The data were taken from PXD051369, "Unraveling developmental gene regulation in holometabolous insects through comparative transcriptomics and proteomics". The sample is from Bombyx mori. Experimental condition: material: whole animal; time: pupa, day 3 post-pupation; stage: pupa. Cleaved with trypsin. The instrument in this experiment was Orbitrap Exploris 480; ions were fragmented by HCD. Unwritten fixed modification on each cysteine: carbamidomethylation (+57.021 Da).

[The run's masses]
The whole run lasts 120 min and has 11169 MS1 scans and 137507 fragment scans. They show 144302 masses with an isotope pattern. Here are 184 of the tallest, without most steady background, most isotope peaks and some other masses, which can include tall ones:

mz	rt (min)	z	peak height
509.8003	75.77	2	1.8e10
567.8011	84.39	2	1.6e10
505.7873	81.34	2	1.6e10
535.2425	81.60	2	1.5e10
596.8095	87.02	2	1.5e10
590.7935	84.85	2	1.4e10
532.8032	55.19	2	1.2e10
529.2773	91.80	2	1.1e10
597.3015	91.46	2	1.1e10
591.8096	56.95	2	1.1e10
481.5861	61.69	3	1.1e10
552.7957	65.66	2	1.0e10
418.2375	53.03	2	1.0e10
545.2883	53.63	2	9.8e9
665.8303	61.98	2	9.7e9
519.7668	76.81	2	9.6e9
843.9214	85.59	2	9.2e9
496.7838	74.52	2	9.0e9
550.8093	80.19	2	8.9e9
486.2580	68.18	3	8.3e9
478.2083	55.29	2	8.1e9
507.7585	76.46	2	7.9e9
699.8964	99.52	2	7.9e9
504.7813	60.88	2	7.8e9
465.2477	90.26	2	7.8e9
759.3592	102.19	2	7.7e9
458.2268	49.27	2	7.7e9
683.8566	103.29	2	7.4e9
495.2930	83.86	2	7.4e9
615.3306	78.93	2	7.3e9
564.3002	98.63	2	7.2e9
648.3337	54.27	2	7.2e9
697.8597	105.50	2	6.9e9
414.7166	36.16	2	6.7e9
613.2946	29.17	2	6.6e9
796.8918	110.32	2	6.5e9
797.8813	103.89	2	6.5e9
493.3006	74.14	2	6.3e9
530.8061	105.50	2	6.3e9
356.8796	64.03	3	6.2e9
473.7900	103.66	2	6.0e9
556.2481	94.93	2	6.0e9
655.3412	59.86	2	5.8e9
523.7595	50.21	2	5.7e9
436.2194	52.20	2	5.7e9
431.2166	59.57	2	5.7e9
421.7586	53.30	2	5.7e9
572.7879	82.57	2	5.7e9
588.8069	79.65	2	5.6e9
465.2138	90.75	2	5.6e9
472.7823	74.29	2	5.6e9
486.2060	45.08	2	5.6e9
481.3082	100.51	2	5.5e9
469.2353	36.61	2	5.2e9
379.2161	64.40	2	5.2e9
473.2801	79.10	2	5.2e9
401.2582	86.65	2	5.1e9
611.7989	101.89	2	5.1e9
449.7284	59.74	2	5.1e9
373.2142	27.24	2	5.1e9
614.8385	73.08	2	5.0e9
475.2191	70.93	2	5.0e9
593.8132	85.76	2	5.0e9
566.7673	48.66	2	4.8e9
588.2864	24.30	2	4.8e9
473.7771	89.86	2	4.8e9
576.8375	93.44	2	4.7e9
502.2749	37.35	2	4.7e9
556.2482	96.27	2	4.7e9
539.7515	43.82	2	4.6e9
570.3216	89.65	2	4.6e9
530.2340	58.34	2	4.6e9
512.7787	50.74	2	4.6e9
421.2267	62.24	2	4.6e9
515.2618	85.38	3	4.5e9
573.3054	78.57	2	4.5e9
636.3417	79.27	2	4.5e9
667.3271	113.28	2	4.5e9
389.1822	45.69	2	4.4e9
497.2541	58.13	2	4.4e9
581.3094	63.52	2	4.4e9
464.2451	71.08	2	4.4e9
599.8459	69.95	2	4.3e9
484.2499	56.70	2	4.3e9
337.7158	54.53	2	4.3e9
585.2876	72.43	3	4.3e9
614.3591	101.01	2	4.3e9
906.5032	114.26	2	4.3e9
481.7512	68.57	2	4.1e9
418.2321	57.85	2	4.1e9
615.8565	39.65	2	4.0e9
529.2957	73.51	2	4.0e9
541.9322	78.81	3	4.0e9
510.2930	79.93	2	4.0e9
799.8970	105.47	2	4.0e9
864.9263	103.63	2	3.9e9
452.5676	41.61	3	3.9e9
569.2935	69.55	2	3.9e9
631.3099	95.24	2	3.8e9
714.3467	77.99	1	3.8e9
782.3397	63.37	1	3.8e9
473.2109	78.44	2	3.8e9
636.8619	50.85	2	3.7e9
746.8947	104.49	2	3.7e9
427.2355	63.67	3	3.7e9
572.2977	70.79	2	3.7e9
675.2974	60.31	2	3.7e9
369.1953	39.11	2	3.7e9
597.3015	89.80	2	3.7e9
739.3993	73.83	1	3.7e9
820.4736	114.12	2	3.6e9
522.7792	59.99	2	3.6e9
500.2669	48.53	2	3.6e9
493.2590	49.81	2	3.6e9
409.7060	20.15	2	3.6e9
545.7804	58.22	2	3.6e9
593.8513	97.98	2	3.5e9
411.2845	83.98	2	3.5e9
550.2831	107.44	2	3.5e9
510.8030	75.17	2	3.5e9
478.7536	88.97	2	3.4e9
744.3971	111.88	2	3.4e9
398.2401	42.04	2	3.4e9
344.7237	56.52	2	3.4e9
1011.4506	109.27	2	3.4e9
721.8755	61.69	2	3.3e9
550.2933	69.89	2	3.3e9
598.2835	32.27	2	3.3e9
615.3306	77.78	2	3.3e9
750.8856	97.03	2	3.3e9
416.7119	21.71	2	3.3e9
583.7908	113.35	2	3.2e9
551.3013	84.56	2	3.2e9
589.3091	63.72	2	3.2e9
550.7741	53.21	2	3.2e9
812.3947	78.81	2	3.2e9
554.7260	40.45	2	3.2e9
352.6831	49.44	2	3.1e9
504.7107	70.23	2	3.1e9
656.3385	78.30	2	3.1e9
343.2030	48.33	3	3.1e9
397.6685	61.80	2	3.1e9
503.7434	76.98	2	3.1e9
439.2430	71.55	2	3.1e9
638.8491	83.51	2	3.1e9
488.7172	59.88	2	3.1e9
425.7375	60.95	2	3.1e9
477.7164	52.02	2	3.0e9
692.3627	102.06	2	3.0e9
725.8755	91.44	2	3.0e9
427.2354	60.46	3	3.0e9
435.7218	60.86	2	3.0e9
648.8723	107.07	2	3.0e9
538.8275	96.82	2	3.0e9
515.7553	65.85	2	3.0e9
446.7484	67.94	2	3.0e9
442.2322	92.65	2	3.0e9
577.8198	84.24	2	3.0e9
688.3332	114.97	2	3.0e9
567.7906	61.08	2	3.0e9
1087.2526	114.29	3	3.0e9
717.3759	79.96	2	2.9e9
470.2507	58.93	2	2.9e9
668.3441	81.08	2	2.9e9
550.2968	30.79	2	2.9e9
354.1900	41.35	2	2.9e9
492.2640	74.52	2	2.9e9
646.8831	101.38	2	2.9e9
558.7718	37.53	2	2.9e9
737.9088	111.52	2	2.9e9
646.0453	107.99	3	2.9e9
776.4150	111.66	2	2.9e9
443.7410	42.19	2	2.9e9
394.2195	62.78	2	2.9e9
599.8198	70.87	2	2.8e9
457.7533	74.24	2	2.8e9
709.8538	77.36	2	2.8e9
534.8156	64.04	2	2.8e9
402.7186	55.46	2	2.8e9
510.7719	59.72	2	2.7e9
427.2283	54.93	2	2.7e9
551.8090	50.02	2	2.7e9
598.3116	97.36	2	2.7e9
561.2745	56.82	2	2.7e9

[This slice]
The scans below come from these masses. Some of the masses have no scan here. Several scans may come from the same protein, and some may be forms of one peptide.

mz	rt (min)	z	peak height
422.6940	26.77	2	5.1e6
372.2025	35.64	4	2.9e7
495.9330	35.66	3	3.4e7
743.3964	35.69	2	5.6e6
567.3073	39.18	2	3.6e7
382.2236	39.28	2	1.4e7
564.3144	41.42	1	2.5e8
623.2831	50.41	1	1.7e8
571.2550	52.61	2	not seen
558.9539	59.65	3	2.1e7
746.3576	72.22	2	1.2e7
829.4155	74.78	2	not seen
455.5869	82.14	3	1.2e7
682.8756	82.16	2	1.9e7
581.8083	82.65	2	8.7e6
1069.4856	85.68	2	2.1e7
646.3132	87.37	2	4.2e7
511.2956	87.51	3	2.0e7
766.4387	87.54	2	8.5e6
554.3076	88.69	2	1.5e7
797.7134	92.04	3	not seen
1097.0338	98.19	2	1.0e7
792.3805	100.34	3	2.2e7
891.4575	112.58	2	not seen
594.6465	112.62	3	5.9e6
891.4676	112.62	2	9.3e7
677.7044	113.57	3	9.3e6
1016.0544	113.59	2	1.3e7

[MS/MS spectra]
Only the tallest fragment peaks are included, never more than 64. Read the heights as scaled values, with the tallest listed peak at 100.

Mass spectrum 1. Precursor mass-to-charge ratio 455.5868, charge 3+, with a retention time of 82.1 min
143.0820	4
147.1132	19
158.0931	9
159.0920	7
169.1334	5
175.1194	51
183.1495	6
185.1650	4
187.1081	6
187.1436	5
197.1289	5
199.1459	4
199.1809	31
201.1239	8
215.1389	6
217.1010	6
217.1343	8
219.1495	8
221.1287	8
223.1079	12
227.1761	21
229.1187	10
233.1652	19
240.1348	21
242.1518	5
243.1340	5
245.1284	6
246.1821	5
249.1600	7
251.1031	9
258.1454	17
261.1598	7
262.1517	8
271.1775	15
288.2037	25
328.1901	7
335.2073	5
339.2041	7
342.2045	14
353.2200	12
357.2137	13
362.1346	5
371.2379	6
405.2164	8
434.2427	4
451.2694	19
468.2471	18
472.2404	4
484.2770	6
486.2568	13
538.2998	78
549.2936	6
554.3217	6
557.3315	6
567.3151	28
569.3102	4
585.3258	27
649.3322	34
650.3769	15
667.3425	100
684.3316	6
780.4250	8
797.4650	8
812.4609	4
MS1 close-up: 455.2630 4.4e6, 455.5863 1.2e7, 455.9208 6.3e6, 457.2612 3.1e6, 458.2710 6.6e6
Potential peptides:
* EKIDVIESYLR	0.99
Peak assignments: [(175.1194, "y1"), (288.2037, "y2"), (451.2694, "y3"), (538.2998, "y4"), (667.3425, "y5"), (780.4250, "y6"), (258.1454, "b2"), (486.2568, "b4"), (585.3258, "b5"), (158.0931, "y1-NH3"), (271.1775, "y2-NH3"), (434.2427, "y3-NH3"), (649.3322, "y5-H2O"), (240.1348, "b2-H2O"), (353.2200, "b3-H2O"), (468.2471, "b4-H2O"), (567.3151, "b5-H2O"), (557.3315, "a5"), (201.1239, "internal-ID-CO"), (215.1389, "internal-IE-CO"), (223.1079, "internal-SY-CO"), (229.1187, "internal-ID"), (243.1340, "internal-IE"), (251.1031, "internal-SY"), (328.1901, "internal-IDV"), (342.2045, "internal-VIE"), (357.2137, "internal-KID")]

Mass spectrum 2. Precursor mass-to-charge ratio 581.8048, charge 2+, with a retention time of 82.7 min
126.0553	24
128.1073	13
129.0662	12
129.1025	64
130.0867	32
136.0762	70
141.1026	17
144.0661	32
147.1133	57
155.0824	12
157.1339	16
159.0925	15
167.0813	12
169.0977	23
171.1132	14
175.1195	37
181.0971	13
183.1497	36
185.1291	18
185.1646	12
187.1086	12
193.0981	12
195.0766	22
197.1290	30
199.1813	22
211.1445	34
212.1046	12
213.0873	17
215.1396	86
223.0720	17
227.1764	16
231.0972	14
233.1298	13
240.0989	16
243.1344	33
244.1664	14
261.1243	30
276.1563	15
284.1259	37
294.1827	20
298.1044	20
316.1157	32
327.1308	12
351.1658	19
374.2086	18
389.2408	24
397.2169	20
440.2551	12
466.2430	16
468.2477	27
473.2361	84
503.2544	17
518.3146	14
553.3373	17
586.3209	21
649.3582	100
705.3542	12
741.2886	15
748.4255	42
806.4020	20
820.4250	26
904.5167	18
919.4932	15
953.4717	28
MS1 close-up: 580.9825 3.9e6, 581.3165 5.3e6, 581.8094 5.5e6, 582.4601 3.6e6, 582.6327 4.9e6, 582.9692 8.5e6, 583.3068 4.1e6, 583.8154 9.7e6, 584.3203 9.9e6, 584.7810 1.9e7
Potential peptides:
* [+42.0106]-ESGVVPYLEK	0.85
* another sequence or form	0.15
Peak assignments: [(147.1133, "y1"), (276.1563, "y2"), (389.2408, "y3"), (649.3582, "y5"), (748.4255, "y6"), (904.5167, "y8"), (316.1157, "b3"), (129.1025, "y1-H2O"), (130.0867, "y1-NH3"), (298.1044, "b3-H2O"), (144.0661, "a1"), (231.0972, "a2"), (374.2086, "internal-PYL"), (503.2544, "internal-PYLE"), (136.0762, "immonium Y")]

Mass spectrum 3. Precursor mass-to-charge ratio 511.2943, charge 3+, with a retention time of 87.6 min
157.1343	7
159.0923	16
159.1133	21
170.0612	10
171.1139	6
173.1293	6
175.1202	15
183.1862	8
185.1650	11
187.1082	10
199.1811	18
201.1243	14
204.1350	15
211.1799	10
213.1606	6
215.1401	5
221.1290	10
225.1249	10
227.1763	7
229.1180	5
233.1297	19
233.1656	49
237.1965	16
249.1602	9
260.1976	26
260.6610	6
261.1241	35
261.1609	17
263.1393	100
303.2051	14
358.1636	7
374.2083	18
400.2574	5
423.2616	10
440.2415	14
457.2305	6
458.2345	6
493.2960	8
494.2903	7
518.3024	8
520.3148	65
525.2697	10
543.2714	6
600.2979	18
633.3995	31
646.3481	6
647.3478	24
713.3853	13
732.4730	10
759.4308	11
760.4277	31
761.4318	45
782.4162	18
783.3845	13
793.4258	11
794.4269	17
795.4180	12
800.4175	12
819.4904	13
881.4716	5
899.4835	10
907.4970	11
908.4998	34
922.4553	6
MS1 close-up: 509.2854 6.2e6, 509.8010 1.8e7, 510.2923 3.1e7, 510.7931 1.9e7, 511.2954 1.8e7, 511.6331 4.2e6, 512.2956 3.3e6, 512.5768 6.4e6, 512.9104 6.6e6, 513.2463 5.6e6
Potential peptides:
* KAVEN[+0.9840]GLSVLPYIK	0.85
* another sequence or form	0.15
Peak assignments: [(260.1976, "y2"), (423.2616, "y3"), (520.3148, "y4"), (260.6610, "y4++"), (633.3995, "y5"), (732.4730, "y6"), (600.2979, "b6"), (713.3853, "b7"), (800.4175, "b8"), (899.4835, "b9"), (525.2697, "b5-H2O"), (263.1393, "b5-H2O++"), (783.3845, "b8-NH3"), (881.4716, "b9-H2O"), (374.2083, "internal-LPY")]

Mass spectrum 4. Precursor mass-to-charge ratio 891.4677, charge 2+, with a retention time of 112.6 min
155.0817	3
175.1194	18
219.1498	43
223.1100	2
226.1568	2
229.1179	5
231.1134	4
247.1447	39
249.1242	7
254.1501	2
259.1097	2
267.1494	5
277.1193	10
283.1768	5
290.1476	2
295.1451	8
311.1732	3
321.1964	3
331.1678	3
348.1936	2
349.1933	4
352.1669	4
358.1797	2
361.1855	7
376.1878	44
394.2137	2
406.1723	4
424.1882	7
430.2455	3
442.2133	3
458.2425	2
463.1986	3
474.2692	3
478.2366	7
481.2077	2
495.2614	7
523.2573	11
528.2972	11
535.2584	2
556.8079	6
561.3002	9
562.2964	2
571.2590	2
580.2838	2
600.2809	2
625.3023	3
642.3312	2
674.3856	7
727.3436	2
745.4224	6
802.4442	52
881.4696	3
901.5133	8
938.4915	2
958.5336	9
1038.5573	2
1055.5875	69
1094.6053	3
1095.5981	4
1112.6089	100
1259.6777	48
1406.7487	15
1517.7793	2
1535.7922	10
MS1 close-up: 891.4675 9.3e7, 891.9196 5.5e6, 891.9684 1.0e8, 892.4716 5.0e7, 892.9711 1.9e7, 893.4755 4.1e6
Potential peptides:
* FVEFFGPGVGALSIADR	0.99
Peak assignments: [(175.1194, "y1"), (290.1476, "y2"), (361.1855, "y3"), (474.2692, "y4"), (561.3002, "y5"), (674.3856, "y6"), (745.4224, "y7"), (802.4442, "y8"), (901.5133, "y9"), (958.5336, "y10"), (1055.5875, "y11"), (528.2972, "y11++"), (1112.6089, "y12"), (556.8079, "y12++"), (1259.6777, "y13"), (1406.7487, "y14"), (1535.7922, "y15"), (247.1447, "b2"), (376.1878, "b3"), (523.2573, "b4"), (727.3436, "b6"), (1038.5573, "y11-NH3"), (1094.6053, "y12-H2O"), (1517.7793, "y15-H2O"), (358.1797, "b3-H2O"), (219.1498, "a2"), (348.1936, "a3"), (495.2614, "a4"), (155.0817, "internal-GP"), (229.1179, "internal-VE"), (249.1242, "internal-EF-CO"), (254.1501, "internal-PGV"), (259.1097, "internal-EF-H2O"), (267.1494, "internal-FF-CO"), (277.1193, "internal-EF"), (295.1451, "internal-FF"), (311.1732, "internal-GPGV"), (352.1669, "internal-FFG"), (424.1882, "internal-EFF"), (481.2077, "internal-EFFG")]

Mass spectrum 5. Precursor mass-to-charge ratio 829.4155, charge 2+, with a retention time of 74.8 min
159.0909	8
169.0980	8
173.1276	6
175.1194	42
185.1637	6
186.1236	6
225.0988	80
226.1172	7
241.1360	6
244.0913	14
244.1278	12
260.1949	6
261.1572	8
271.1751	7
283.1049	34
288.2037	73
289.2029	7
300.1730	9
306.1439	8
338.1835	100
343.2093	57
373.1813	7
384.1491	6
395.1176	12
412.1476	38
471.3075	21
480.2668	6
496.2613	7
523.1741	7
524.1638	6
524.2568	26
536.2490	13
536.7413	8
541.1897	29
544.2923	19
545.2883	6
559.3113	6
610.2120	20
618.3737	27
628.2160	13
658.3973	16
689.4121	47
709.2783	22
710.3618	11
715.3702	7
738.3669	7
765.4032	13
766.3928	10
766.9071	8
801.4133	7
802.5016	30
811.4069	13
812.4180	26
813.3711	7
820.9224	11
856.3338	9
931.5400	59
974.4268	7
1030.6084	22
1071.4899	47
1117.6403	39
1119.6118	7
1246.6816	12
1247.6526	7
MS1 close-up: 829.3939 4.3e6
Potential peptides:
* [-17.0265]-QGNEESVEIAFKPAR	0.99
Peak assignments: [(175.1194, "y1"), (343.2093, "y3"), (471.3075, "y4"), (618.3737, "y5"), (689.4121, "y6"), (802.5016, "y7"), (931.5400, "y8"), (1030.6084, "y9"), (1117.6403, "y10"), (1246.6816, "y11"), (283.1049, "b3"), (412.1476, "b4"), (541.1897, "b5"), (856.3338, "b8"), (395.1176, "b4-NH3"), (524.1638, "b5-NH3"), (610.2120, "b6-H2O"), (709.2783, "b7-H2O"), (384.1491, "a4"), (169.0980, "internal-PA"), (244.0913, "internal-NE")]

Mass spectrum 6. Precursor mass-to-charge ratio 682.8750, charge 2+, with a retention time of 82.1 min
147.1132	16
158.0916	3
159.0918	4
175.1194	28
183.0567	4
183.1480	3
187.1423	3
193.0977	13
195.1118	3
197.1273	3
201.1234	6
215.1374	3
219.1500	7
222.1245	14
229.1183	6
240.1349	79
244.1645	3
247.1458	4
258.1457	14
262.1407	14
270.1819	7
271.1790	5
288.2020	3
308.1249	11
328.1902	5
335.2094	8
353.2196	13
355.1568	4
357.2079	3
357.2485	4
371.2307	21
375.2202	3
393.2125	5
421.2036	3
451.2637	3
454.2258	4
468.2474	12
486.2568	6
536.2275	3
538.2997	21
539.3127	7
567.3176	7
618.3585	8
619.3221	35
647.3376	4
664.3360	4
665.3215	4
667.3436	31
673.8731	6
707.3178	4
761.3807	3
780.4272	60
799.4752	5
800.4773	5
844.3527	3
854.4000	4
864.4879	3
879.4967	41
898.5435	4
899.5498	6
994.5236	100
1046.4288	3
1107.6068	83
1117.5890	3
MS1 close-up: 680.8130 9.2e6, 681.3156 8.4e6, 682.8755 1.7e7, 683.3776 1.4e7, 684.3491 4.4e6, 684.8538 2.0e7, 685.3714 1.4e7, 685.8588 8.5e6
Same neutral mass as scan 1, in a different charge state and at about the same time. Shared peaks include that scan's b2, b4, y1, y2, y3, y4, y5 and y6.
Potential peptides:
* EKIDVIESYLR	0.99
Peak assignments: [(175.1194, "y1"), (288.2020, "y2"), (451.2637, "y3"), (538.2997, "y4"), (667.3436, "y5"), (780.4272, "y6"), (879.4967, "y7"), (994.5236, "y8"), (1107.6068, "y9"), (618.3585, "y10++"), (258.1457, "b2"), (371.2307, "b3"), (486.2568, "b4"), (158.0916, "y1-NH3"), (271.1790, "y2-NH3"), (240.1349, "b2-H2O"), (353.2196, "b3-H2O"), (468.2474, "b4-H2O"), (567.3176, "b5-H2O"), (673.8731, "precursor-H2O++"), (201.1234, "internal-ID-CO"), (229.1183, "internal-ID"), (328.1902, "internal-IDV")]

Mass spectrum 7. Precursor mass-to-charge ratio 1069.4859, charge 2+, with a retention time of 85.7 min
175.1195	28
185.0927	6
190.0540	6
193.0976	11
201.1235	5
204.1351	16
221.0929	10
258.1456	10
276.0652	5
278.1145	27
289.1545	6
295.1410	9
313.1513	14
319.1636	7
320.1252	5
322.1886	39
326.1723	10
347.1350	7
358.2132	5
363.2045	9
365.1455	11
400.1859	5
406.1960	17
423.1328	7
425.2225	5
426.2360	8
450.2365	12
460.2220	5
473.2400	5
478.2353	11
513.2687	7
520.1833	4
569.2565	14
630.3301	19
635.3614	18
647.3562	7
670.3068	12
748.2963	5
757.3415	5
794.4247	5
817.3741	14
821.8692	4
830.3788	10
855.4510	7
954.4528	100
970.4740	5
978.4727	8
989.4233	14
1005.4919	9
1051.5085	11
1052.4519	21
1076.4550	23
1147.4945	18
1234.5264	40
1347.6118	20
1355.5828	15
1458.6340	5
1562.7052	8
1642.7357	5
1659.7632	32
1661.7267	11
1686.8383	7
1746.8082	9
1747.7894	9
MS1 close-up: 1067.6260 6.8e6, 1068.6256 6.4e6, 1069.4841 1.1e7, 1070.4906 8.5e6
Potential peptides:
* GYGLSPSQLSASGDFTYSDGK selected as M+1	0.90
Peak assignments: [(204.1351, "y2"), (319.1636, "y3"), (406.1960, "y4"), (569.2565, "y5"), (670.3068, "y6"), (817.3741, "y7"), (989.4233, "y9"), (1076.4550, "y10"), (1147.4945, "y11"), (1234.5264, "y12"), (1347.6118, "y13"), (1562.7052, "y15"), (1659.7632, "y16"), (830.3788, "y16++"), (1746.8082, "y17"), (221.0929, "b2"), (278.1145, "b3"), (478.2353, "b5"), (1458.6340, "y14-NH3"), (1642.7357, "y16-NH3"), (821.8692, "y16-NH3++"), (460.2220, "b5-H2O"), (193.0976, "a2"), (450.2365, "a5"), (185.0927, "internal-SP"), (201.1235, "internal-LS"), (258.1456, "internal-GLS"), (295.1410, "internal-PSQ-H2O"), (313.1513, "internal-PSQ"), (320.1252, "internal-GDF"), (400.1859, "internal-SPSQ"), (426.2360, "internal-PSQL"), (513.2687, "internal-PSQLS")]

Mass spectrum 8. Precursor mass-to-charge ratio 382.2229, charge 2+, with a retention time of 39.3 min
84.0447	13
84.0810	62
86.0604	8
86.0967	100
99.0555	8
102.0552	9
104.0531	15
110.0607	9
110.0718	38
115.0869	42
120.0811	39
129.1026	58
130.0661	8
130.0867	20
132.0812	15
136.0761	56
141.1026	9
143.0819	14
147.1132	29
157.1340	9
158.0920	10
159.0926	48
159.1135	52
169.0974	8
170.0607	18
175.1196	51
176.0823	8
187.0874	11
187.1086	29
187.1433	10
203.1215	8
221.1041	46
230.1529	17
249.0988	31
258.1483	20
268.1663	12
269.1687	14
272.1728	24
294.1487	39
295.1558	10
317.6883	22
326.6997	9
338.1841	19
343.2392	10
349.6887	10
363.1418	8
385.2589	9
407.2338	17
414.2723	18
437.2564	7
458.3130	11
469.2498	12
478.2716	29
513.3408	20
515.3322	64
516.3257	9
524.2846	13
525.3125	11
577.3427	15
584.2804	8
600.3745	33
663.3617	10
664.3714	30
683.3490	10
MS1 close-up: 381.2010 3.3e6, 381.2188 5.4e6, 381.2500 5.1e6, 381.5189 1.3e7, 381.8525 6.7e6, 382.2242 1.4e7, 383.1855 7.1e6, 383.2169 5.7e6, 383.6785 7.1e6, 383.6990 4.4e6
Potential peptides:
* VSVAIM[+15.9949]K	0.99
Peak assignments: [(147.1132, "y1"), (294.1487, "y2"), (407.2338, "y3"), (478.2716, "y4"), (577.3427, "y5"), (664.3714, "y6"), (187.1086, "b2"), (129.1026, "y1-H2O"), (130.0867, "y1-NH3"), (230.1529, "y2-CH4SO"), (414.2723, "y4-CH4SO"), (513.3408, "y5-CH4SO"), (600.3745, "y6-CH4SO"), (169.0974, "b2-H2O"), (268.1663, "b3-H2O"), (159.1135, "a2"), (258.1483, "internal-SVA"), (84.0810, "immonium K-NH3"), (86.0967, "immonium L/I"), (104.0531, "immonium M")]

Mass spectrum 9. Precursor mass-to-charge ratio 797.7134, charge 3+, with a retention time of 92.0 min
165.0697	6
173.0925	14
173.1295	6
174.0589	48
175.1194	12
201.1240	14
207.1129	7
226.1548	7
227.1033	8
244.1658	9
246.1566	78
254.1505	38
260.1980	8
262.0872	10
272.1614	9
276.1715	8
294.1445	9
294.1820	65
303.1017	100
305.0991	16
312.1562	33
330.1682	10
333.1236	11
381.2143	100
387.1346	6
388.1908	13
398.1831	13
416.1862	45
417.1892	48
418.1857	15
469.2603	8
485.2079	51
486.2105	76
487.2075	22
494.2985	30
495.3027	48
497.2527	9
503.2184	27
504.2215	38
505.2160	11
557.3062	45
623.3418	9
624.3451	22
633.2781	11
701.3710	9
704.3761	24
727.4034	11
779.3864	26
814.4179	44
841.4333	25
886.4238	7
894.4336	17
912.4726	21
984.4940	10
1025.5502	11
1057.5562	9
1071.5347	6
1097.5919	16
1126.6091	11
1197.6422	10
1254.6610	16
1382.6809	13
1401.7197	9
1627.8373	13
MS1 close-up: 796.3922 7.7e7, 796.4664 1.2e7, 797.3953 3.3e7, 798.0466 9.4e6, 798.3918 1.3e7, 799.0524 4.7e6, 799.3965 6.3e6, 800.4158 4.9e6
Potential peptides:
* ATVANM[+15.9949]CPEFGATLAHFPVDAR	0.99
Peak assignments: [(175.1194, "y1"), (246.1566, "y2"), (557.3062, "y5"), (704.3761, "y6"), (841.4333, "y7"), (912.4726, "y8"), (1025.5502, "y9"), (1126.6091, "y10"), (1197.6422, "y11"), (1254.6610, "y12"), (1401.7197, "y13"), (701.3710, "y13++"), (1627.8373, "y15"), (814.4179, "y15++"), (894.4336, "y16++"), (173.0925, "b2"), (272.1614, "b3"), (254.1505, "b3-H2O"), (244.1658, "a3"), (312.1562, "internal-PVD"), (333.1236, "internal-ANM[+15.9949]"), (387.1346, "internal-CPE"), (469.2603, "internal-LAHF")]

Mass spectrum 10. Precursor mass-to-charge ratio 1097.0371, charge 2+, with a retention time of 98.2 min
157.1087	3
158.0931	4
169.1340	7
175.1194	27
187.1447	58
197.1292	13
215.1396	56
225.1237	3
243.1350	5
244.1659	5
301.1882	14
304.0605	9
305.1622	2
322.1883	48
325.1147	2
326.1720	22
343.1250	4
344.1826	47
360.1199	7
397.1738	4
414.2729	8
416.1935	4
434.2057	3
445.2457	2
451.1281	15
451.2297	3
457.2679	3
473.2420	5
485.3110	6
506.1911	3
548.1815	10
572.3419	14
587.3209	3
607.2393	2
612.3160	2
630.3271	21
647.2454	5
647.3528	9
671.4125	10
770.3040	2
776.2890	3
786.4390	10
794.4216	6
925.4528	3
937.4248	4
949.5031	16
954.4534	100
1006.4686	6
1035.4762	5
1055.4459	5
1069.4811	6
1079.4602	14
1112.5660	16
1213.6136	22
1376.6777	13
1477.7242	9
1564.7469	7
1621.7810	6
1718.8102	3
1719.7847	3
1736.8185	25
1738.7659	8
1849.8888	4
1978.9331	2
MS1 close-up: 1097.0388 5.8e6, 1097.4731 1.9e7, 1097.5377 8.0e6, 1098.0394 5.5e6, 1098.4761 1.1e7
Potential peptides:
* TIEIN[+0.9840]GSTYTYYDVSALGPK	0.99
Peak assignments: [(244.1659, "y2"), (301.1882, "y3"), (414.2729, "y4"), (485.3110, "y5"), (572.3419, "y6"), (671.4125, "y7"), (786.4390, "y8"), (949.5031, "y9"), (1112.5660, "y10"), (1213.6136, "y11"), (1376.6777, "y12"), (1477.7242, "y13"), (1564.7469, "y14"), (1621.7810, "y15"), (1736.8185, "y16"), (1849.8888, "y17"), (925.4528, "y17++"), (1978.9331, "y18"), (215.1396, "b2"), (344.1826, "b3"), (457.2679, "b4"), (1718.8102, "y16-H2O"), (1719.7847, "y16-NH3"), (197.1292, "b2-H2O"), (326.1720, "b3-H2O"), (187.1447, "a2"), (225.1237, "internal-IE-H2O"), (243.1350, "internal-IE")]

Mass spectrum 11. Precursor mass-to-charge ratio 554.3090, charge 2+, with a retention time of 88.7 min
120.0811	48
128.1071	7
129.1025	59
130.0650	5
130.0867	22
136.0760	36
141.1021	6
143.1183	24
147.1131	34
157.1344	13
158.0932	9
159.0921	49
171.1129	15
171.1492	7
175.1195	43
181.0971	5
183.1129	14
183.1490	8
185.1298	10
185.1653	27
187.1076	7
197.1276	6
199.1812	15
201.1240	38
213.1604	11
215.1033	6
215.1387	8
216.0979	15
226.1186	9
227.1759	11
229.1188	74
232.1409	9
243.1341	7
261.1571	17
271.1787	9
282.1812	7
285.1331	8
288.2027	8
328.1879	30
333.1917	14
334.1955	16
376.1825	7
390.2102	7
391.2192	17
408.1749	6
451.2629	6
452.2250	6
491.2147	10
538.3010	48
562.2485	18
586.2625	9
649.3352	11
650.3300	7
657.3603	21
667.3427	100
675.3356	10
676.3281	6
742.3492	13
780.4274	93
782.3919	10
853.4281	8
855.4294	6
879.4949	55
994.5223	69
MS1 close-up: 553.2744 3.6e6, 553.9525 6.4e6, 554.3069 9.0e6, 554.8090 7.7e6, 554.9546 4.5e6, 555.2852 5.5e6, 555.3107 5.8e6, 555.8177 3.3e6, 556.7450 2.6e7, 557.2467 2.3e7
Relative to scan 6, the neutral mass is about 257.13 Da lighter. Shared peaks include that scan's y1, y2, y3, y4, y5, y6, y7 and y8. Shifted by that mass: that scan's b4 to 229.1188 (b2 here).
Potential peptides:
* IDVIESYLR	0.99
Peak assignments: [(175.1195, "y1"), (288.2027, "y2"), (451.2629, "y3"), (538.3010, "y4"), (667.3427, "y5"), (780.4274, "y6"), (879.4949, "y7"), (994.5223, "y8"), (229.1188, "b2"), (328.1879, "b3"), (158.0932, "y1-NH3"), (271.1787, "y2-NH3"), (649.3352, "y5-H2O"), (201.1240, "a2"), (185.1653, "internal-VI-CO"), (187.1076, "internal-DV-CO"), (213.1604, "internal-VI"), (215.1033, "internal-DV"), (215.1387, "internal-IE-CO"), (243.1341, "internal-IE"), (136.0760, "immonium Y")]

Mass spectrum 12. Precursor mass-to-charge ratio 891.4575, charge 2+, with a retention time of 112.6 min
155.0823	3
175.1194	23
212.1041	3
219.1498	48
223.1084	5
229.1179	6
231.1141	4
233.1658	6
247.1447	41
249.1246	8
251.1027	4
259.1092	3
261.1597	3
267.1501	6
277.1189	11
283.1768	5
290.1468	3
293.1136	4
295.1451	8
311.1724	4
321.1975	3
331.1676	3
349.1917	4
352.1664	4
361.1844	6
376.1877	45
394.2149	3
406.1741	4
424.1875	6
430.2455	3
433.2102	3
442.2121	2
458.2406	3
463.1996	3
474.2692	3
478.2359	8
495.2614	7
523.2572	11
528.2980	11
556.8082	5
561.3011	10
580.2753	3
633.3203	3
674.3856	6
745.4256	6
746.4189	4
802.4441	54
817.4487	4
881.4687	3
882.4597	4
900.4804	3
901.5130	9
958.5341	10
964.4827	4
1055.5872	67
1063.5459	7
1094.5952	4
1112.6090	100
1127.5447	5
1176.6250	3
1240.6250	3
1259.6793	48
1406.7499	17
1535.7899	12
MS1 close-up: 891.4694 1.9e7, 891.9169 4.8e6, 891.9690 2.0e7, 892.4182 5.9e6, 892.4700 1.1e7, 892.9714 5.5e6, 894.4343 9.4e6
Same precursor as scan 4 and at about the same time. Shared peaks include that scan's y10, y11, y11++, y12, y12++, y13, y14 and y15.
Potential peptides:
* FVEFFGPGVGALSIADR	0.90
Peak assignments: [(175.1194, "y1"), (290.1468, "y2"), (361.1844, "y3"), (474.2692, "y4"), (561.3011, "y5"), (674.3856, "y6"), (745.4256, "y7"), (802.4441, "y8"), (901.5130, "y9"), (958.5341, "y10"), (1055.5872, "y11"), (528.2980, "y11++"), (1112.6090, "y12"), (556.8082, "y12++"), (1259.6793, "y13"), (1406.7499, "y14"), (1535.7899, "y15"), (247.1447, "b2"), (376.1877, "b3"), (523.2572, "b4"), (1094.5952, "y12-H2O"), (219.1498, "a2"), (495.2614, "a4"), (882.4597, "precursor-H2O++"), (155.0823, "internal-GP"), (212.1041, "internal-GPG"), (229.1179, "internal-VE"), (249.1246, "internal-EF-CO"), (259.1092, "internal-EF-H2O"), (267.1501, "internal-FF-CO"), (277.1189, "internal-EF"), (295.1451, "internal-FF"), (311.1724, "internal-GPGV"), (352.1664, "internal-FFG"), (406.1741, "internal-EFF-H2O"), (424.1875, "internal-EFF")]

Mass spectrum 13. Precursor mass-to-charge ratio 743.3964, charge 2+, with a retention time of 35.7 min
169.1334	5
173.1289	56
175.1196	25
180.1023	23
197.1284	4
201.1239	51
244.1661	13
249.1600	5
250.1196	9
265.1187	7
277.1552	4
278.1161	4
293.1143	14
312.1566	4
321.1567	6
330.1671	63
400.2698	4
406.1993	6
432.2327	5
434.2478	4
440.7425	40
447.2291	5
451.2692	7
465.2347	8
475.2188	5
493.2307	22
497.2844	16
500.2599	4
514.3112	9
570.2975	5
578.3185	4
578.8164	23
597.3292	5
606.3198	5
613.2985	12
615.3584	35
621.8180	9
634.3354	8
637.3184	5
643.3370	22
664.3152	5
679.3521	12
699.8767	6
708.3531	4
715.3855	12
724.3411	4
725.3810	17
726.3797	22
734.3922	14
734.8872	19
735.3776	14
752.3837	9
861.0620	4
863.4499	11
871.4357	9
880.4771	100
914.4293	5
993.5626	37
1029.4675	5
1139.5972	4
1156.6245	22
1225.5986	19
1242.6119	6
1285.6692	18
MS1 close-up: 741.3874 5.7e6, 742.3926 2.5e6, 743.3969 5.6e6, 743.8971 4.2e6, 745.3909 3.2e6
Potential peptides:
* SLEYLHQTNRPK	0.99
Peak assignments: [(244.1661, "y2"), (400.2698, "y3"), (514.3112, "y4"), (615.3584, "y5"), (880.4771, "y7"), (440.7425, "y7++"), (993.5626, "y8"), (497.2844, "y8++"), (1156.6245, "y9"), (578.8164, "y9++"), (1285.6692, "y10"), (643.3370, "y10++"), (699.8767, "y11++"), (201.1239, "b2"), (330.1671, "b3"), (493.2307, "b4"), (606.3198, "b5"), (871.4357, "b7"), (621.8180, "b10++"), (863.4499, "y7-NH3"), (432.2327, "y7-NH3++"), (1139.5972, "y9-NH3"), (570.2975, "y9-NH3++"), (634.3354, "y10-H2O++"), (312.1566, "b3-H2O"), (475.2188, "b4-H2O"), (1225.5986, "b10-NH3"), (613.2985, "b10-NH3++"), (173.1289, "a2"), (465.2347, "a4"), (578.3185, "a5"), (734.3922, "precursor-H2O++"), (734.8872, "precursor-NH3++"), (249.1600, "internal-YL-CO"), (265.1187, "internal-EY-CO"), (277.1552, "internal-YL"), (293.1143, "internal-EY"), (406.1993, "internal-LEY"), (500.2599, "internal-QTNR")]

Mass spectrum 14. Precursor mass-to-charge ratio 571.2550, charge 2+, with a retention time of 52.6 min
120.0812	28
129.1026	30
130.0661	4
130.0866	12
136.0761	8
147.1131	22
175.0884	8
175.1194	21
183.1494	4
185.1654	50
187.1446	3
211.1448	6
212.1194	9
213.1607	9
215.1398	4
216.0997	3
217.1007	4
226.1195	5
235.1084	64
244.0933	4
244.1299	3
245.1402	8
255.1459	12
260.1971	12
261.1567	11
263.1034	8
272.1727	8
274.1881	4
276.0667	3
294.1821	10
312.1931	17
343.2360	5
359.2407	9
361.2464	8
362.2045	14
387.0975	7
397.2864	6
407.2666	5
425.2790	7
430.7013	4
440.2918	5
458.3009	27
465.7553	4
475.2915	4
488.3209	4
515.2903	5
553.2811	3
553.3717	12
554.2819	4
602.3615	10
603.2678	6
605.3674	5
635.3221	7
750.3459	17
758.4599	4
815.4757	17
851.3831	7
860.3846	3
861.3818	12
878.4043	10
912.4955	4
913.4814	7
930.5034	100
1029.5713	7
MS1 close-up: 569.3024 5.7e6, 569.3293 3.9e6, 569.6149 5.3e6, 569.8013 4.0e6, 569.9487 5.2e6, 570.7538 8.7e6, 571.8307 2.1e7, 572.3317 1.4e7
Potential peptides:
* DFQDCLTNK selected as M+1	0.99
Peak assignments: [(147.1131, "y1"), (261.1567, "y2"), (362.2045, "y3"), (475.2915, "y4"), (635.3221, "y5"), (750.3459, "y6"), (878.4043, "y7"), (263.1034, "b2"), (129.1026, "y1-H2O"), (130.0866, "y1-NH3"), (244.1299, "y2-NH3"), (861.3818, "y7-NH3"), (430.7013, "y7-H2O++"), (235.1084, "a2"), (120.0812, "immonium F")]

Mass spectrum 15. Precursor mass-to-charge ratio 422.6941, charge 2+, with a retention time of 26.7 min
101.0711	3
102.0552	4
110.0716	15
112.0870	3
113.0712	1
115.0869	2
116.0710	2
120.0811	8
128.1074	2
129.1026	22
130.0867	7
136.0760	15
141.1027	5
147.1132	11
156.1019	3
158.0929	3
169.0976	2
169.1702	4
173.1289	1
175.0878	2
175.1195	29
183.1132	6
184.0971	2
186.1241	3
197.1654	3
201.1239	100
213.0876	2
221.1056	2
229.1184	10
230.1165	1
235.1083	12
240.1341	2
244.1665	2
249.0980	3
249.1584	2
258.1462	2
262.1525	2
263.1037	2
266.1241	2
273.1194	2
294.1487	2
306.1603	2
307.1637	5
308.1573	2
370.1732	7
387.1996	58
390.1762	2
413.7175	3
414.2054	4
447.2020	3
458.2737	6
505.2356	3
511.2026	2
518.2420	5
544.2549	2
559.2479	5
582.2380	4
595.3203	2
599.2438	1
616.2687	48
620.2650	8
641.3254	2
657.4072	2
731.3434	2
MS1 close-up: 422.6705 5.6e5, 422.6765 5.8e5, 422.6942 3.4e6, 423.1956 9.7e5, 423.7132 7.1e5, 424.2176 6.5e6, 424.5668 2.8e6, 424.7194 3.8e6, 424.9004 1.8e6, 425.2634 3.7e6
Potential peptides:
* DLGGDPDR	0.60
* another sequence or form	0.40
Peak assignments: [(175.1195, "y1"), (387.1996, "y3"), (559.2479, "y5"), (616.2687, "y6"), (229.1184, "b2"), (158.0929, "y1-NH3"), (273.1194, "y2-NH3"), (370.1732, "y3-NH3"), (599.2438, "y6-NH3"), (201.1239, "a2"), (258.1462, "a3"), (213.0876, "internal-DP"), (112.0870, "immonium R-NH3")]

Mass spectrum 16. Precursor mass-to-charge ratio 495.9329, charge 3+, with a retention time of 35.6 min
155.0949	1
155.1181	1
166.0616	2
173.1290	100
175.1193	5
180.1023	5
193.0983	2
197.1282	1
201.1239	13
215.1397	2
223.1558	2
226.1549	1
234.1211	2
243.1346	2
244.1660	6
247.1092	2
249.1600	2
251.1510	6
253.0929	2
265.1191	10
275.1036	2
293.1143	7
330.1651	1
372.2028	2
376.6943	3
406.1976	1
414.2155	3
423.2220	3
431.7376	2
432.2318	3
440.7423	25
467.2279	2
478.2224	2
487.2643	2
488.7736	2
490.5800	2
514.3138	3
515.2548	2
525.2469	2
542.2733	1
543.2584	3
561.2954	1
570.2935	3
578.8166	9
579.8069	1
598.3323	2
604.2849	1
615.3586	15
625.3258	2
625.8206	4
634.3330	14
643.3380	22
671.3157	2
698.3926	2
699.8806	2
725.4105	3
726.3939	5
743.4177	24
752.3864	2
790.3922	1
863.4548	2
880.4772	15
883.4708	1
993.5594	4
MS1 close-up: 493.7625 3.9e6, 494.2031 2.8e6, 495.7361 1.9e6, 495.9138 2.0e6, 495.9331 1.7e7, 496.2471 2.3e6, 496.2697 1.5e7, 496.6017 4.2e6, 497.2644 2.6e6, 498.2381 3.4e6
Same neutral mass as scan 13, in a different charge state and at about the same time. Recurring here: scan 13's y4, y5, y7, y7++, y8, y9++, y10++ and y11++.
Potential peptides:
* SLEYLHQTNRPK	0.99
Peak assignments: [(244.1660, "y2"), (514.3138, "y4"), (615.3586, "y5"), (743.4177, "y6"), (880.4772, "y7"), (440.7423, "y7++"), (993.5594, "y8"), (578.8166, "y9++"), (643.3380, "y10++"), (699.8806, "y11++"), (201.1239, "b2"), (330.1651, "b3"), (226.1549, "y2-H2O"), (598.3323, "y5-NH3"), (725.4105, "y6-H2O"), (726.3939, "y6-NH3"), (863.4548, "y7-NH3"), (431.7376, "y7-H2O++"), (432.2318, "y7-NH3++"), (488.7736, "y8-NH3++"), (634.3330, "y10-H2O++"), (173.1290, "a2"), (215.1397, "internal-LE-CO"), (223.1558, "internal-LH-CO"), (243.1346, "internal-LE"), (251.1510, "internal-LH"), (265.1191, "internal-EY-CO"), (275.1036, "internal-EY-H2O"), (293.1143, "internal-EY"), (372.2028, "internal-TNR"), (406.1976, "internal-LEY"), (414.2155, "internal-YLH"), (542.2733, "internal-YLHQ"), (543.2584, "internal-EYLH")]

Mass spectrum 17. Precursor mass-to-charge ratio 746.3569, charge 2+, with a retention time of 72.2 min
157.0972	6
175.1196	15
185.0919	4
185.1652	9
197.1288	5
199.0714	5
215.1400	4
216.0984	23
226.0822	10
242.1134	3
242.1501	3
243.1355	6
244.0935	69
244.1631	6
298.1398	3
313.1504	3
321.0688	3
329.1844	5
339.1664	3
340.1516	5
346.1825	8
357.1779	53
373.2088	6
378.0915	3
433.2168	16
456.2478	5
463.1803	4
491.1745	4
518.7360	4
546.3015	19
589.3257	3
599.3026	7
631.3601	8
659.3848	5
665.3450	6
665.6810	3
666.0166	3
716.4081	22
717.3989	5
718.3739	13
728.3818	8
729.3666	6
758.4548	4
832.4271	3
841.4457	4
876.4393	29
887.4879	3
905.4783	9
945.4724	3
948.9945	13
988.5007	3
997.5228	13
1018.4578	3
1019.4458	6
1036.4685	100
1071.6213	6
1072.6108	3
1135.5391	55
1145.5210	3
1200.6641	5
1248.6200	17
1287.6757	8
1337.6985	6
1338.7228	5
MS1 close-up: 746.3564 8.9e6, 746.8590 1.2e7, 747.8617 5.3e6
Potential peptides:
* NELVCCGILSGNR	0.99
Peak assignments: [(175.1196, "y1"), (346.1825, "y3"), (433.2168, "y4"), (546.3015, "y5"), (659.3848, "y6"), (716.4081, "y7"), (876.4393, "y8"), (1036.4685, "y9"), (518.7360, "y9++"), (1135.5391, "y10"), (1248.6200, "y11"), (244.0935, "b2"), (357.1779, "b3"), (456.2478, "b4"), (1018.4578, "y9-H2O"), (1019.4458, "y9-NH3"), (226.0822, "b2-H2O"), (339.1664, "b3-H2O"), (340.1516, "b3-NH3"), (216.0984, "a2"), (329.1844, "a3"), (215.1400, "internal-EL-CO"), (243.1355, "internal-EL"), (321.0688, "internal-CC"), (378.0915, "internal-CCG"), (491.1745, "internal-CCGI")]

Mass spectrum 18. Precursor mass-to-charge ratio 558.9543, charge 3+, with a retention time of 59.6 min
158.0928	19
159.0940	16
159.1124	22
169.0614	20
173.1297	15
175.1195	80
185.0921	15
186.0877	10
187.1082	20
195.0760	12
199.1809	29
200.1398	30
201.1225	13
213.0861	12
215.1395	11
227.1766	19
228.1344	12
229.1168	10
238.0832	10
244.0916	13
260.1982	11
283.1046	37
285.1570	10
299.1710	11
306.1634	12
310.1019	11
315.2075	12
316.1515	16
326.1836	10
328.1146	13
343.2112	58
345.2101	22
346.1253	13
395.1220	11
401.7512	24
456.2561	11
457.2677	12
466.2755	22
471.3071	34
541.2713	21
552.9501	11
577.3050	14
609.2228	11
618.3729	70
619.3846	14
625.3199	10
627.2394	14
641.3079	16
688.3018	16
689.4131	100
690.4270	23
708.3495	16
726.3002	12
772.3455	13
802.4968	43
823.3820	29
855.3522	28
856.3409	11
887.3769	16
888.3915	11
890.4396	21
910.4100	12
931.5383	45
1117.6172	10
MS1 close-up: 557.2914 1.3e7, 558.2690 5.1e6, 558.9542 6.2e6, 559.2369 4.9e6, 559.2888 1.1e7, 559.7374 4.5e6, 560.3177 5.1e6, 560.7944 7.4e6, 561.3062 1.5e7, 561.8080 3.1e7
Relative to scan 5, the neutral mass is about 17.02 Da heavier. Recurring here: scan 5's y1, y3, y4, y5, y6, y7 and y8.
Potential peptides:
* QGNEESVEIAFKPAR	0.99
Peak assignments: [(175.1195, "y1"), (343.2112, "y3"), (471.3071, "y4"), (618.3729, "y5"), (689.4131, "y6"), (345.2101, "y6++"), (802.4968, "y7"), (401.7512, "y7++"), (931.5383, "y8"), (466.2755, "y8++"), (186.0877, "b2"), (326.1836, "y3-NH3"), (457.2677, "y8-H2O++"), (169.0614, "b2-NH3"), (283.1046, "b3-NH3"), (627.2394, "b6-H2O"), (726.3002, "b7-H2O"), (855.3522, "b8-H2O"), (856.3409, "b8-NH3"), (158.0928, "a2"), (552.9501, "precursor-H2O+++"), (159.1124, "internal-SV-CO"), (187.1082, "internal-SV"), (201.1225, "internal-VE-CO"), (229.1168, "internal-VE"), (244.0916, "internal-NE"), (316.1515, "internal-ESV"), (328.1146, "internal-EES-H2O"), (346.1253, "internal-EES")]

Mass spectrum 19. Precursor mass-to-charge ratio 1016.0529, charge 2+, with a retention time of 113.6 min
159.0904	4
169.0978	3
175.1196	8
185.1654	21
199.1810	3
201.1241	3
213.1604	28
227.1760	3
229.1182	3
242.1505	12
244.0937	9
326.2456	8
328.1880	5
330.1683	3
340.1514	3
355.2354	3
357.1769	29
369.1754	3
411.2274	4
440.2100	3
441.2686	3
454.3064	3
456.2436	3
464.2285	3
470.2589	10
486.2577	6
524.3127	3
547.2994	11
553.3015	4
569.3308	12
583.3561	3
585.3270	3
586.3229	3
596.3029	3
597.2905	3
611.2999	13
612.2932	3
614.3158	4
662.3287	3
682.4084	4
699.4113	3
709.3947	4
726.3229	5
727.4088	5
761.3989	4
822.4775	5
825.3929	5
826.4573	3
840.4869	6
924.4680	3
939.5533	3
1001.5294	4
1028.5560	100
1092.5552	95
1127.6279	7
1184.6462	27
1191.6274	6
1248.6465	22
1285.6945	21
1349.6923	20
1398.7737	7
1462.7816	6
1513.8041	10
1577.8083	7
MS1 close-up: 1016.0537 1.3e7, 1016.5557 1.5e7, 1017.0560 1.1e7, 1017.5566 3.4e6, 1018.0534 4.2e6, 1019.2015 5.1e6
Potential peptides:
* VILQDLTGVPAVVDFAAM[+15.9949]R	0.99
Peak assignments: [(175.1196, "y1"), (464.2285, "y4"), (611.2999, "y5"), (726.3229, "y6"), (825.3929, "y7"), (924.4680, "y8"), (1092.5552, "y10"), (1191.6274, "y11"), (1248.6465, "y12"), (1349.6923, "y13"), (1462.7816, "y14"), (1577.8083, "y15"), (213.1604, "b2"), (326.2456, "b3"), (454.3064, "b4"), (569.3308, "b5"), (682.4084, "b6"), (840.4869, "b8"), (939.5533, "b9"), (547.2994, "y5-CH4SO"), (662.3287, "y6-CH4SO"), (761.3989, "y7-CH4SO"), (1028.5560, "y10-CH4SO"), (1127.6279, "y11-CH4SO"), (1184.6462, "y12-CH4SO"), (1285.6945, "y13-CH4SO"), (1398.7737, "y14-CH4SO"), (1513.8041, "y15-CH4SO"), (822.4775, "b8-H2O"), (185.1654, "a2"), (169.0978, "internal-PA"), (199.1810, "internal-IL-CO"), (201.1241, "internal-DL-CO"), (227.1760, "internal-IL"), (229.1182, "internal-DL"), (242.1505, "internal-LQ"), (244.0937, "internal-QD"), (330.1683, "internal-DLT"), (355.2354, "internal-ILQ"), (357.1769, "internal-LQD")]

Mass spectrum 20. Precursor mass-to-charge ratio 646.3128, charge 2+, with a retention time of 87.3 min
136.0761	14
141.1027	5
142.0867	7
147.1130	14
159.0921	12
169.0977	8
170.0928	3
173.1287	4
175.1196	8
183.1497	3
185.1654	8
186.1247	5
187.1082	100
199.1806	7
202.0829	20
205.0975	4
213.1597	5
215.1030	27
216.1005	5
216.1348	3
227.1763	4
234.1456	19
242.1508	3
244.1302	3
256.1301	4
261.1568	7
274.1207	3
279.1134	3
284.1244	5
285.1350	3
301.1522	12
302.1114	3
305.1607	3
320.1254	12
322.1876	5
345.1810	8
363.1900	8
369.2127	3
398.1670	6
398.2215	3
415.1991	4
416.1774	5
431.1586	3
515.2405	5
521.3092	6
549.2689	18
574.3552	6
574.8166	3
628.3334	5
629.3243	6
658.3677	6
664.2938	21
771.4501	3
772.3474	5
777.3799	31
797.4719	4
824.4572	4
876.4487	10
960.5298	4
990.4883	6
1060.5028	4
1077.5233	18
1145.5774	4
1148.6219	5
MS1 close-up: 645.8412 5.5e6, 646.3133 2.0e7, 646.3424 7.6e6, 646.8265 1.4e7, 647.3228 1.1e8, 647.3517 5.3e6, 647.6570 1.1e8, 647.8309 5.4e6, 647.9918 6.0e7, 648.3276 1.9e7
Potential peptides:
* DVSNVLDWESK	0.99
Peak assignments: [(147.1130, "y1"), (234.1456, "y2"), (363.1900, "y3"), (549.2689, "y4"), (664.2938, "y5"), (777.3799, "y6"), (876.4487, "y7"), (990.4883, "y8"), (1077.5233, "y9"), (215.1030, "b2"), (416.1774, "b4"), (515.2405, "b5"), (628.3334, "b6"), (216.1348, "y2-H2O"), (345.1810, "y3-H2O"), (1060.5028, "y9-NH3"), (284.1244, "b3-H2O"), (398.1670, "b4-H2O"), (187.1082, "a2"), (185.1654, "internal-VL-CO"), (202.0829, "internal-SN"), (213.1597, "internal-VL"), (274.1207, "internal-DW-CO"), (301.1522, "internal-VSN"), (302.1114, "internal-DW"), (415.1991, "internal-LDW"), (431.1586, "internal-DWE"), (159.0921, "immonium W")]
Probably mixed in: FGDMALHFLNK [z=2] - b2 205.0975, y2 261.1568, b3 320.1254, y4 521.3092, y5 658.3677, y6 771.4501, b7 772.3474, y10 1145.5774

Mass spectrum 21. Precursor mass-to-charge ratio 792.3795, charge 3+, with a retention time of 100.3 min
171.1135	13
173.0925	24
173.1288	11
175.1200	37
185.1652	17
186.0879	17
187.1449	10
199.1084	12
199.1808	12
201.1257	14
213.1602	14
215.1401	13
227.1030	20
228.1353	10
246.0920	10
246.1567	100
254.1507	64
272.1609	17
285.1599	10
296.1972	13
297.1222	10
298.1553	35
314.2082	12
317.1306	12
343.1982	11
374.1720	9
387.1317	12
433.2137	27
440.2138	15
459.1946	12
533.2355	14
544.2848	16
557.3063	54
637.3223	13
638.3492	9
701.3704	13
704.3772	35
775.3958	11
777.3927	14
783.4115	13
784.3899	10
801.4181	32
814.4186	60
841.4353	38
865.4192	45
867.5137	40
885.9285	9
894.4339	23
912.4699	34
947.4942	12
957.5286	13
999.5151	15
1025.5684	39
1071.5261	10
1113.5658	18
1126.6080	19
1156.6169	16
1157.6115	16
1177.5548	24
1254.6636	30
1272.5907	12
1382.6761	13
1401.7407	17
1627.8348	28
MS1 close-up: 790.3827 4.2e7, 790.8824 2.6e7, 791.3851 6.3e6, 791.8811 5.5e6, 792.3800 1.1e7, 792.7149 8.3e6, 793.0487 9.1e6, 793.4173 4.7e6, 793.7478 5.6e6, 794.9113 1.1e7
Relative to scan 9, this peptide measures about 16.00 Da lighter. Shared peaks include scan 9's y9, y10, y12, y13, y13++, y15, y15++ and y16++.
Potential peptides:
* ATVANMCPEFGATLAHFPVDAR	0.99
Peak assignments: [(175.1200, "y1"), (246.1567, "y2"), (557.3063, "y5"), (704.3772, "y6"), (841.4353, "y7"), (912.4699, "y8"), (1025.5684, "y9"), (1126.6080, "y10"), (1254.6636, "y12"), (1401.7407, "y13"), (701.3704, "y13++"), (1627.8348, "y15"), (814.4186, "y15++"), (894.4339, "y16++"), (173.0925, "b2"), (272.1609, "b3"), (343.1982, "b4"), (885.9285, "y16-NH3++"), (254.1507, "b3-H2O"), (440.2138, "b5-NH3"), (171.1135, "internal-VA"), (173.1288, "internal-TV-CO"), (186.0879, "internal-AN"), (187.1449, "internal-TL-CO"), (199.1084, "internal-PE-CO"), (201.1257, "internal-TV"), (215.1401, "internal-TL"), (227.1030, "internal-PE"), (246.0920, "internal-NM"), (317.1306, "internal-ANM"), (374.1720, "internal-PEF"), (387.1317, "internal-CPE")]
Probably mixed in: IVTLMSAPIIPNSAR [z=2] - b2 213.1602, b3 314.2082, y5 544.2848, y8 867.5137, y11 1156.6169

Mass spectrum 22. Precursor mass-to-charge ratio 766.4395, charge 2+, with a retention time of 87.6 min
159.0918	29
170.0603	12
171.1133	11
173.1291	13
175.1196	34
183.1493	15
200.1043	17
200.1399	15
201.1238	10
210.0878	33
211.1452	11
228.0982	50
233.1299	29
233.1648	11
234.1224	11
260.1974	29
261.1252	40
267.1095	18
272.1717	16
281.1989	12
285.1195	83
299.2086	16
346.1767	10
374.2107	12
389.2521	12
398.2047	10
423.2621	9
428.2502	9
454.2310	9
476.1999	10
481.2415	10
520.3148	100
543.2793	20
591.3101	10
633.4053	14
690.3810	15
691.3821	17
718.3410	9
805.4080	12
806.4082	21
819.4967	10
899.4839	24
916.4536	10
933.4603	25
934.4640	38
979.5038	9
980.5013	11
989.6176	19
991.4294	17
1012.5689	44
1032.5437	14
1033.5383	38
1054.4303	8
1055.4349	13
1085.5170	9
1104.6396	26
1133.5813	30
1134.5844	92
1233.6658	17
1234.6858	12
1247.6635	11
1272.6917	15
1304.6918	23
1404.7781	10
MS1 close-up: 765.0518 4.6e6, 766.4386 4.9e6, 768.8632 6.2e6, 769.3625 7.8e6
Same neutral mass as scan 3, in a different charge state and at about the same time. Recurring here: scan 3's b9, y2, y3, y4 and y5.
Potential peptides:
* KAVEN[+0.9840]GLSVLPYIK	0.99
Peak assignments: [(260.1974, "y2"), (423.2621, "y3"), (520.3148, "y4"), (633.4053, "y5"), (819.4967, "y7"), (989.6176, "y9"), (1104.6396, "y10"), (1233.6658, "y11"), (200.1399, "b2"), (299.2086, "b3"), (428.2502, "b4"), (543.2793, "b5"), (899.4839, "b9"), (1012.5689, "b10"), (1272.6917, "b12"), (281.1989, "b3-H2O"), (374.2107, "internal-LPY")]

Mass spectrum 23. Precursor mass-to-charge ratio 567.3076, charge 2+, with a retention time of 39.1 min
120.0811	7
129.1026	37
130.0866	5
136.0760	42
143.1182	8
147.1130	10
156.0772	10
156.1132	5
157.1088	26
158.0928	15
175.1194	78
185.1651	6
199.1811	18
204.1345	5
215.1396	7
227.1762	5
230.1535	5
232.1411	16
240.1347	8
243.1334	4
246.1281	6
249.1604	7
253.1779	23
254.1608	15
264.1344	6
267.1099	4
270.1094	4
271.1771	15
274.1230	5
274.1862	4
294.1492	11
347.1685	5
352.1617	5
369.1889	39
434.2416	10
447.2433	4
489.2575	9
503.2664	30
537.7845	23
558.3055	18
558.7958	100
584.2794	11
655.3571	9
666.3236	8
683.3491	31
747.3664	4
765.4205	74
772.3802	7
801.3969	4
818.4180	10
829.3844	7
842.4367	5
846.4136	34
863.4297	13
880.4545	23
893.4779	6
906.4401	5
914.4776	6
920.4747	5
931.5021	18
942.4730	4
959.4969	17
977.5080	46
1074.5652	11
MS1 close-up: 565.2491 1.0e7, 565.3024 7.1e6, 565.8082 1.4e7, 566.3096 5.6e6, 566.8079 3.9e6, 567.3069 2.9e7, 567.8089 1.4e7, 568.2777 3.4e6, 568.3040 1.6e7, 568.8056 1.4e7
Potential peptides:
* RPDGSAVYLR	0.99
Peak assignments: [(175.1194, "y1"), (765.4205, "y7"), (880.4545, "y8"), (977.5080, "y9"), (489.2575, "y9++"), (254.1608, "b2"), (369.1889, "b3"), (584.2794, "b6"), (683.3491, "b7"), (846.4136, "b8"), (959.4969, "b9"), (157.1088, "y1-H2O"), (158.0928, "y1-NH3"), (271.1771, "y2-NH3"), (434.2416, "y3-NH3"), (863.4297, "y8-NH3"), (352.1617, "b3-NH3"), (666.3236, "b7-NH3"), (829.3844, "b8-NH3"), (942.4730, "b9-NH3"), (655.3571, "a7"), (818.4180, "a8"), (931.5021, "a9"), (558.3055, "precursor-H2O++"), (558.7958, "precursor-NH3++"), (270.1094, "internal-PDG"), (136.0760, "immonium Y")]

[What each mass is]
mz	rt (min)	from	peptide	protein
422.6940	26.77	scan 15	DLGGDPDR (uncertain)	Cytoplasmic aconitate hydratase (A0A8R1WGX6), if the peptide is right
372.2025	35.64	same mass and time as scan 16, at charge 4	SLEYLHQTNRPK	Cytoplasmic aconitate hydratase (A0A8R1WGX6)
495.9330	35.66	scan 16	SLEYLHQTNRPK	Cytoplasmic aconitate hydratase (A0A8R1WGX6)
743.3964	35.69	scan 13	SLEYLHQTNRPK	Cytoplasmic aconitate hydratase (A0A8R1WGX6)
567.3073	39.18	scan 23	RPDGSAVYLR	Cytoplasmic aconitate hydratase (A0A8R1WGX6)
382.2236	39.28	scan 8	VSVAIM[+15.9949]K	Cytoplasmic aconitate hydratase (A0A8R1WGX6)
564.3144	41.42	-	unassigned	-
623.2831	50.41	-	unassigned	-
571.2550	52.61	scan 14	DFQDCLTNK selected as M+1	Cytoplasmic aconitate hydratase (A0A8R1WGX6)
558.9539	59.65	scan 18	QGNEESVEIAFKPAR	Cytoplasmic aconitate hydratase (A0A8R1WGX6)
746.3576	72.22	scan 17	NELVCCGILSGNR	Cytoplasmic aconitate hydratase (A0A8R1WGX6)
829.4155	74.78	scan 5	[-17.0265]-QGNEESVEIAFKPAR	Cytoplasmic aconitate hydratase (A0A8R1WGX6)
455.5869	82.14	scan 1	EKIDVIESYLR	Cytoplasmic aconitate hydratase (A0A8R1WGX6)
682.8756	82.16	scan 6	EKIDVIESYLR	Cytoplasmic aconitate hydratase (A0A8R1WGX6)
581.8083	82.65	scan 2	[+42.0106]-ESGVVPYLEK	Cytoplasmic aconitate hydratase (A0A8R1WGX6)
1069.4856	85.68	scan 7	GYGLSPSQLSASGDFTYSDGK selected as M+1	Cytoplasmic aconitate hydratase (A0A8R1WGX6)
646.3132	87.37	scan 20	DVSNVLDWESK	Cytoplasmic aconitate hydratase (A0A8R1WGX6)
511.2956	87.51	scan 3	KAVEN[+0.9840]GLSVLPYIK	Cytoplasmic aconitate hydratase (A0A8R1WGX6)
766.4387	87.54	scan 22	KAVEN[+0.9840]GLSVLPYIK	Cytoplasmic aconitate hydratase (A0A8R1WGX6)
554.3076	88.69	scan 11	IDVIESYLR	Cytoplasmic aconitate hydratase (A0A8R1WGX6)
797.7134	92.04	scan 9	ATVANM[+15.9949]CPEFGATLAHFPVDAR	Cytoplasmic aconitate hydratase (A0A8R1WGX6)
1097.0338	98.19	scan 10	TIEIN[+0.9840]GSTYTYYDVSALGPK	Cytoplasmic aconitate hydratase (A0A8R1WGX6)
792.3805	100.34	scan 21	ATVANMCPEFGATLAHFPVDAR	Cytoplasmic aconitate hydratase (A0A8R1WGX6)
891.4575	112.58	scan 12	FVEFFGPGVGALSIADR	Cytoplasmic aconitate hydratase (A0A8R1WGX6)
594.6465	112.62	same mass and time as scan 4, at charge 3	FVEFFGPGVGALSIADR	Cytoplasmic aconitate hydratase (A0A8R1WGX6)
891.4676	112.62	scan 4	FVEFFGPGVGALSIADR	Cytoplasmic aconitate hydratase (A0A8R1WGX6)
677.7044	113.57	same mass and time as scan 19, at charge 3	VILQDLTGVPAVVDFAAM[+15.9949]R	Cytoplasmic aconitate hydratase (A0A8R1WGX6)
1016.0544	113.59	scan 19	VILQDLTGVPAVVDFAAM[+15.9949]R	Cytoplasmic aconitate hydratase (A0A8R1WGX6)

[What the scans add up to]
- Scans 1, 2, 3, 4, 5, 6, 7, 8, 9, 10, 11, 12, 13, 14, 16, 17, 18, 19, 20, 21, 22 and 23: 16 peptides of Cytoplasmic aconitate hydratase (A0A8R1WGX6). These scans cover residues 14-33, 61-105, 280-341, 383-389, 391-399, 404-424, 459-472, 488-497, 528-540 and 582-591 of its 892 residues. Scan 15 may belong here too.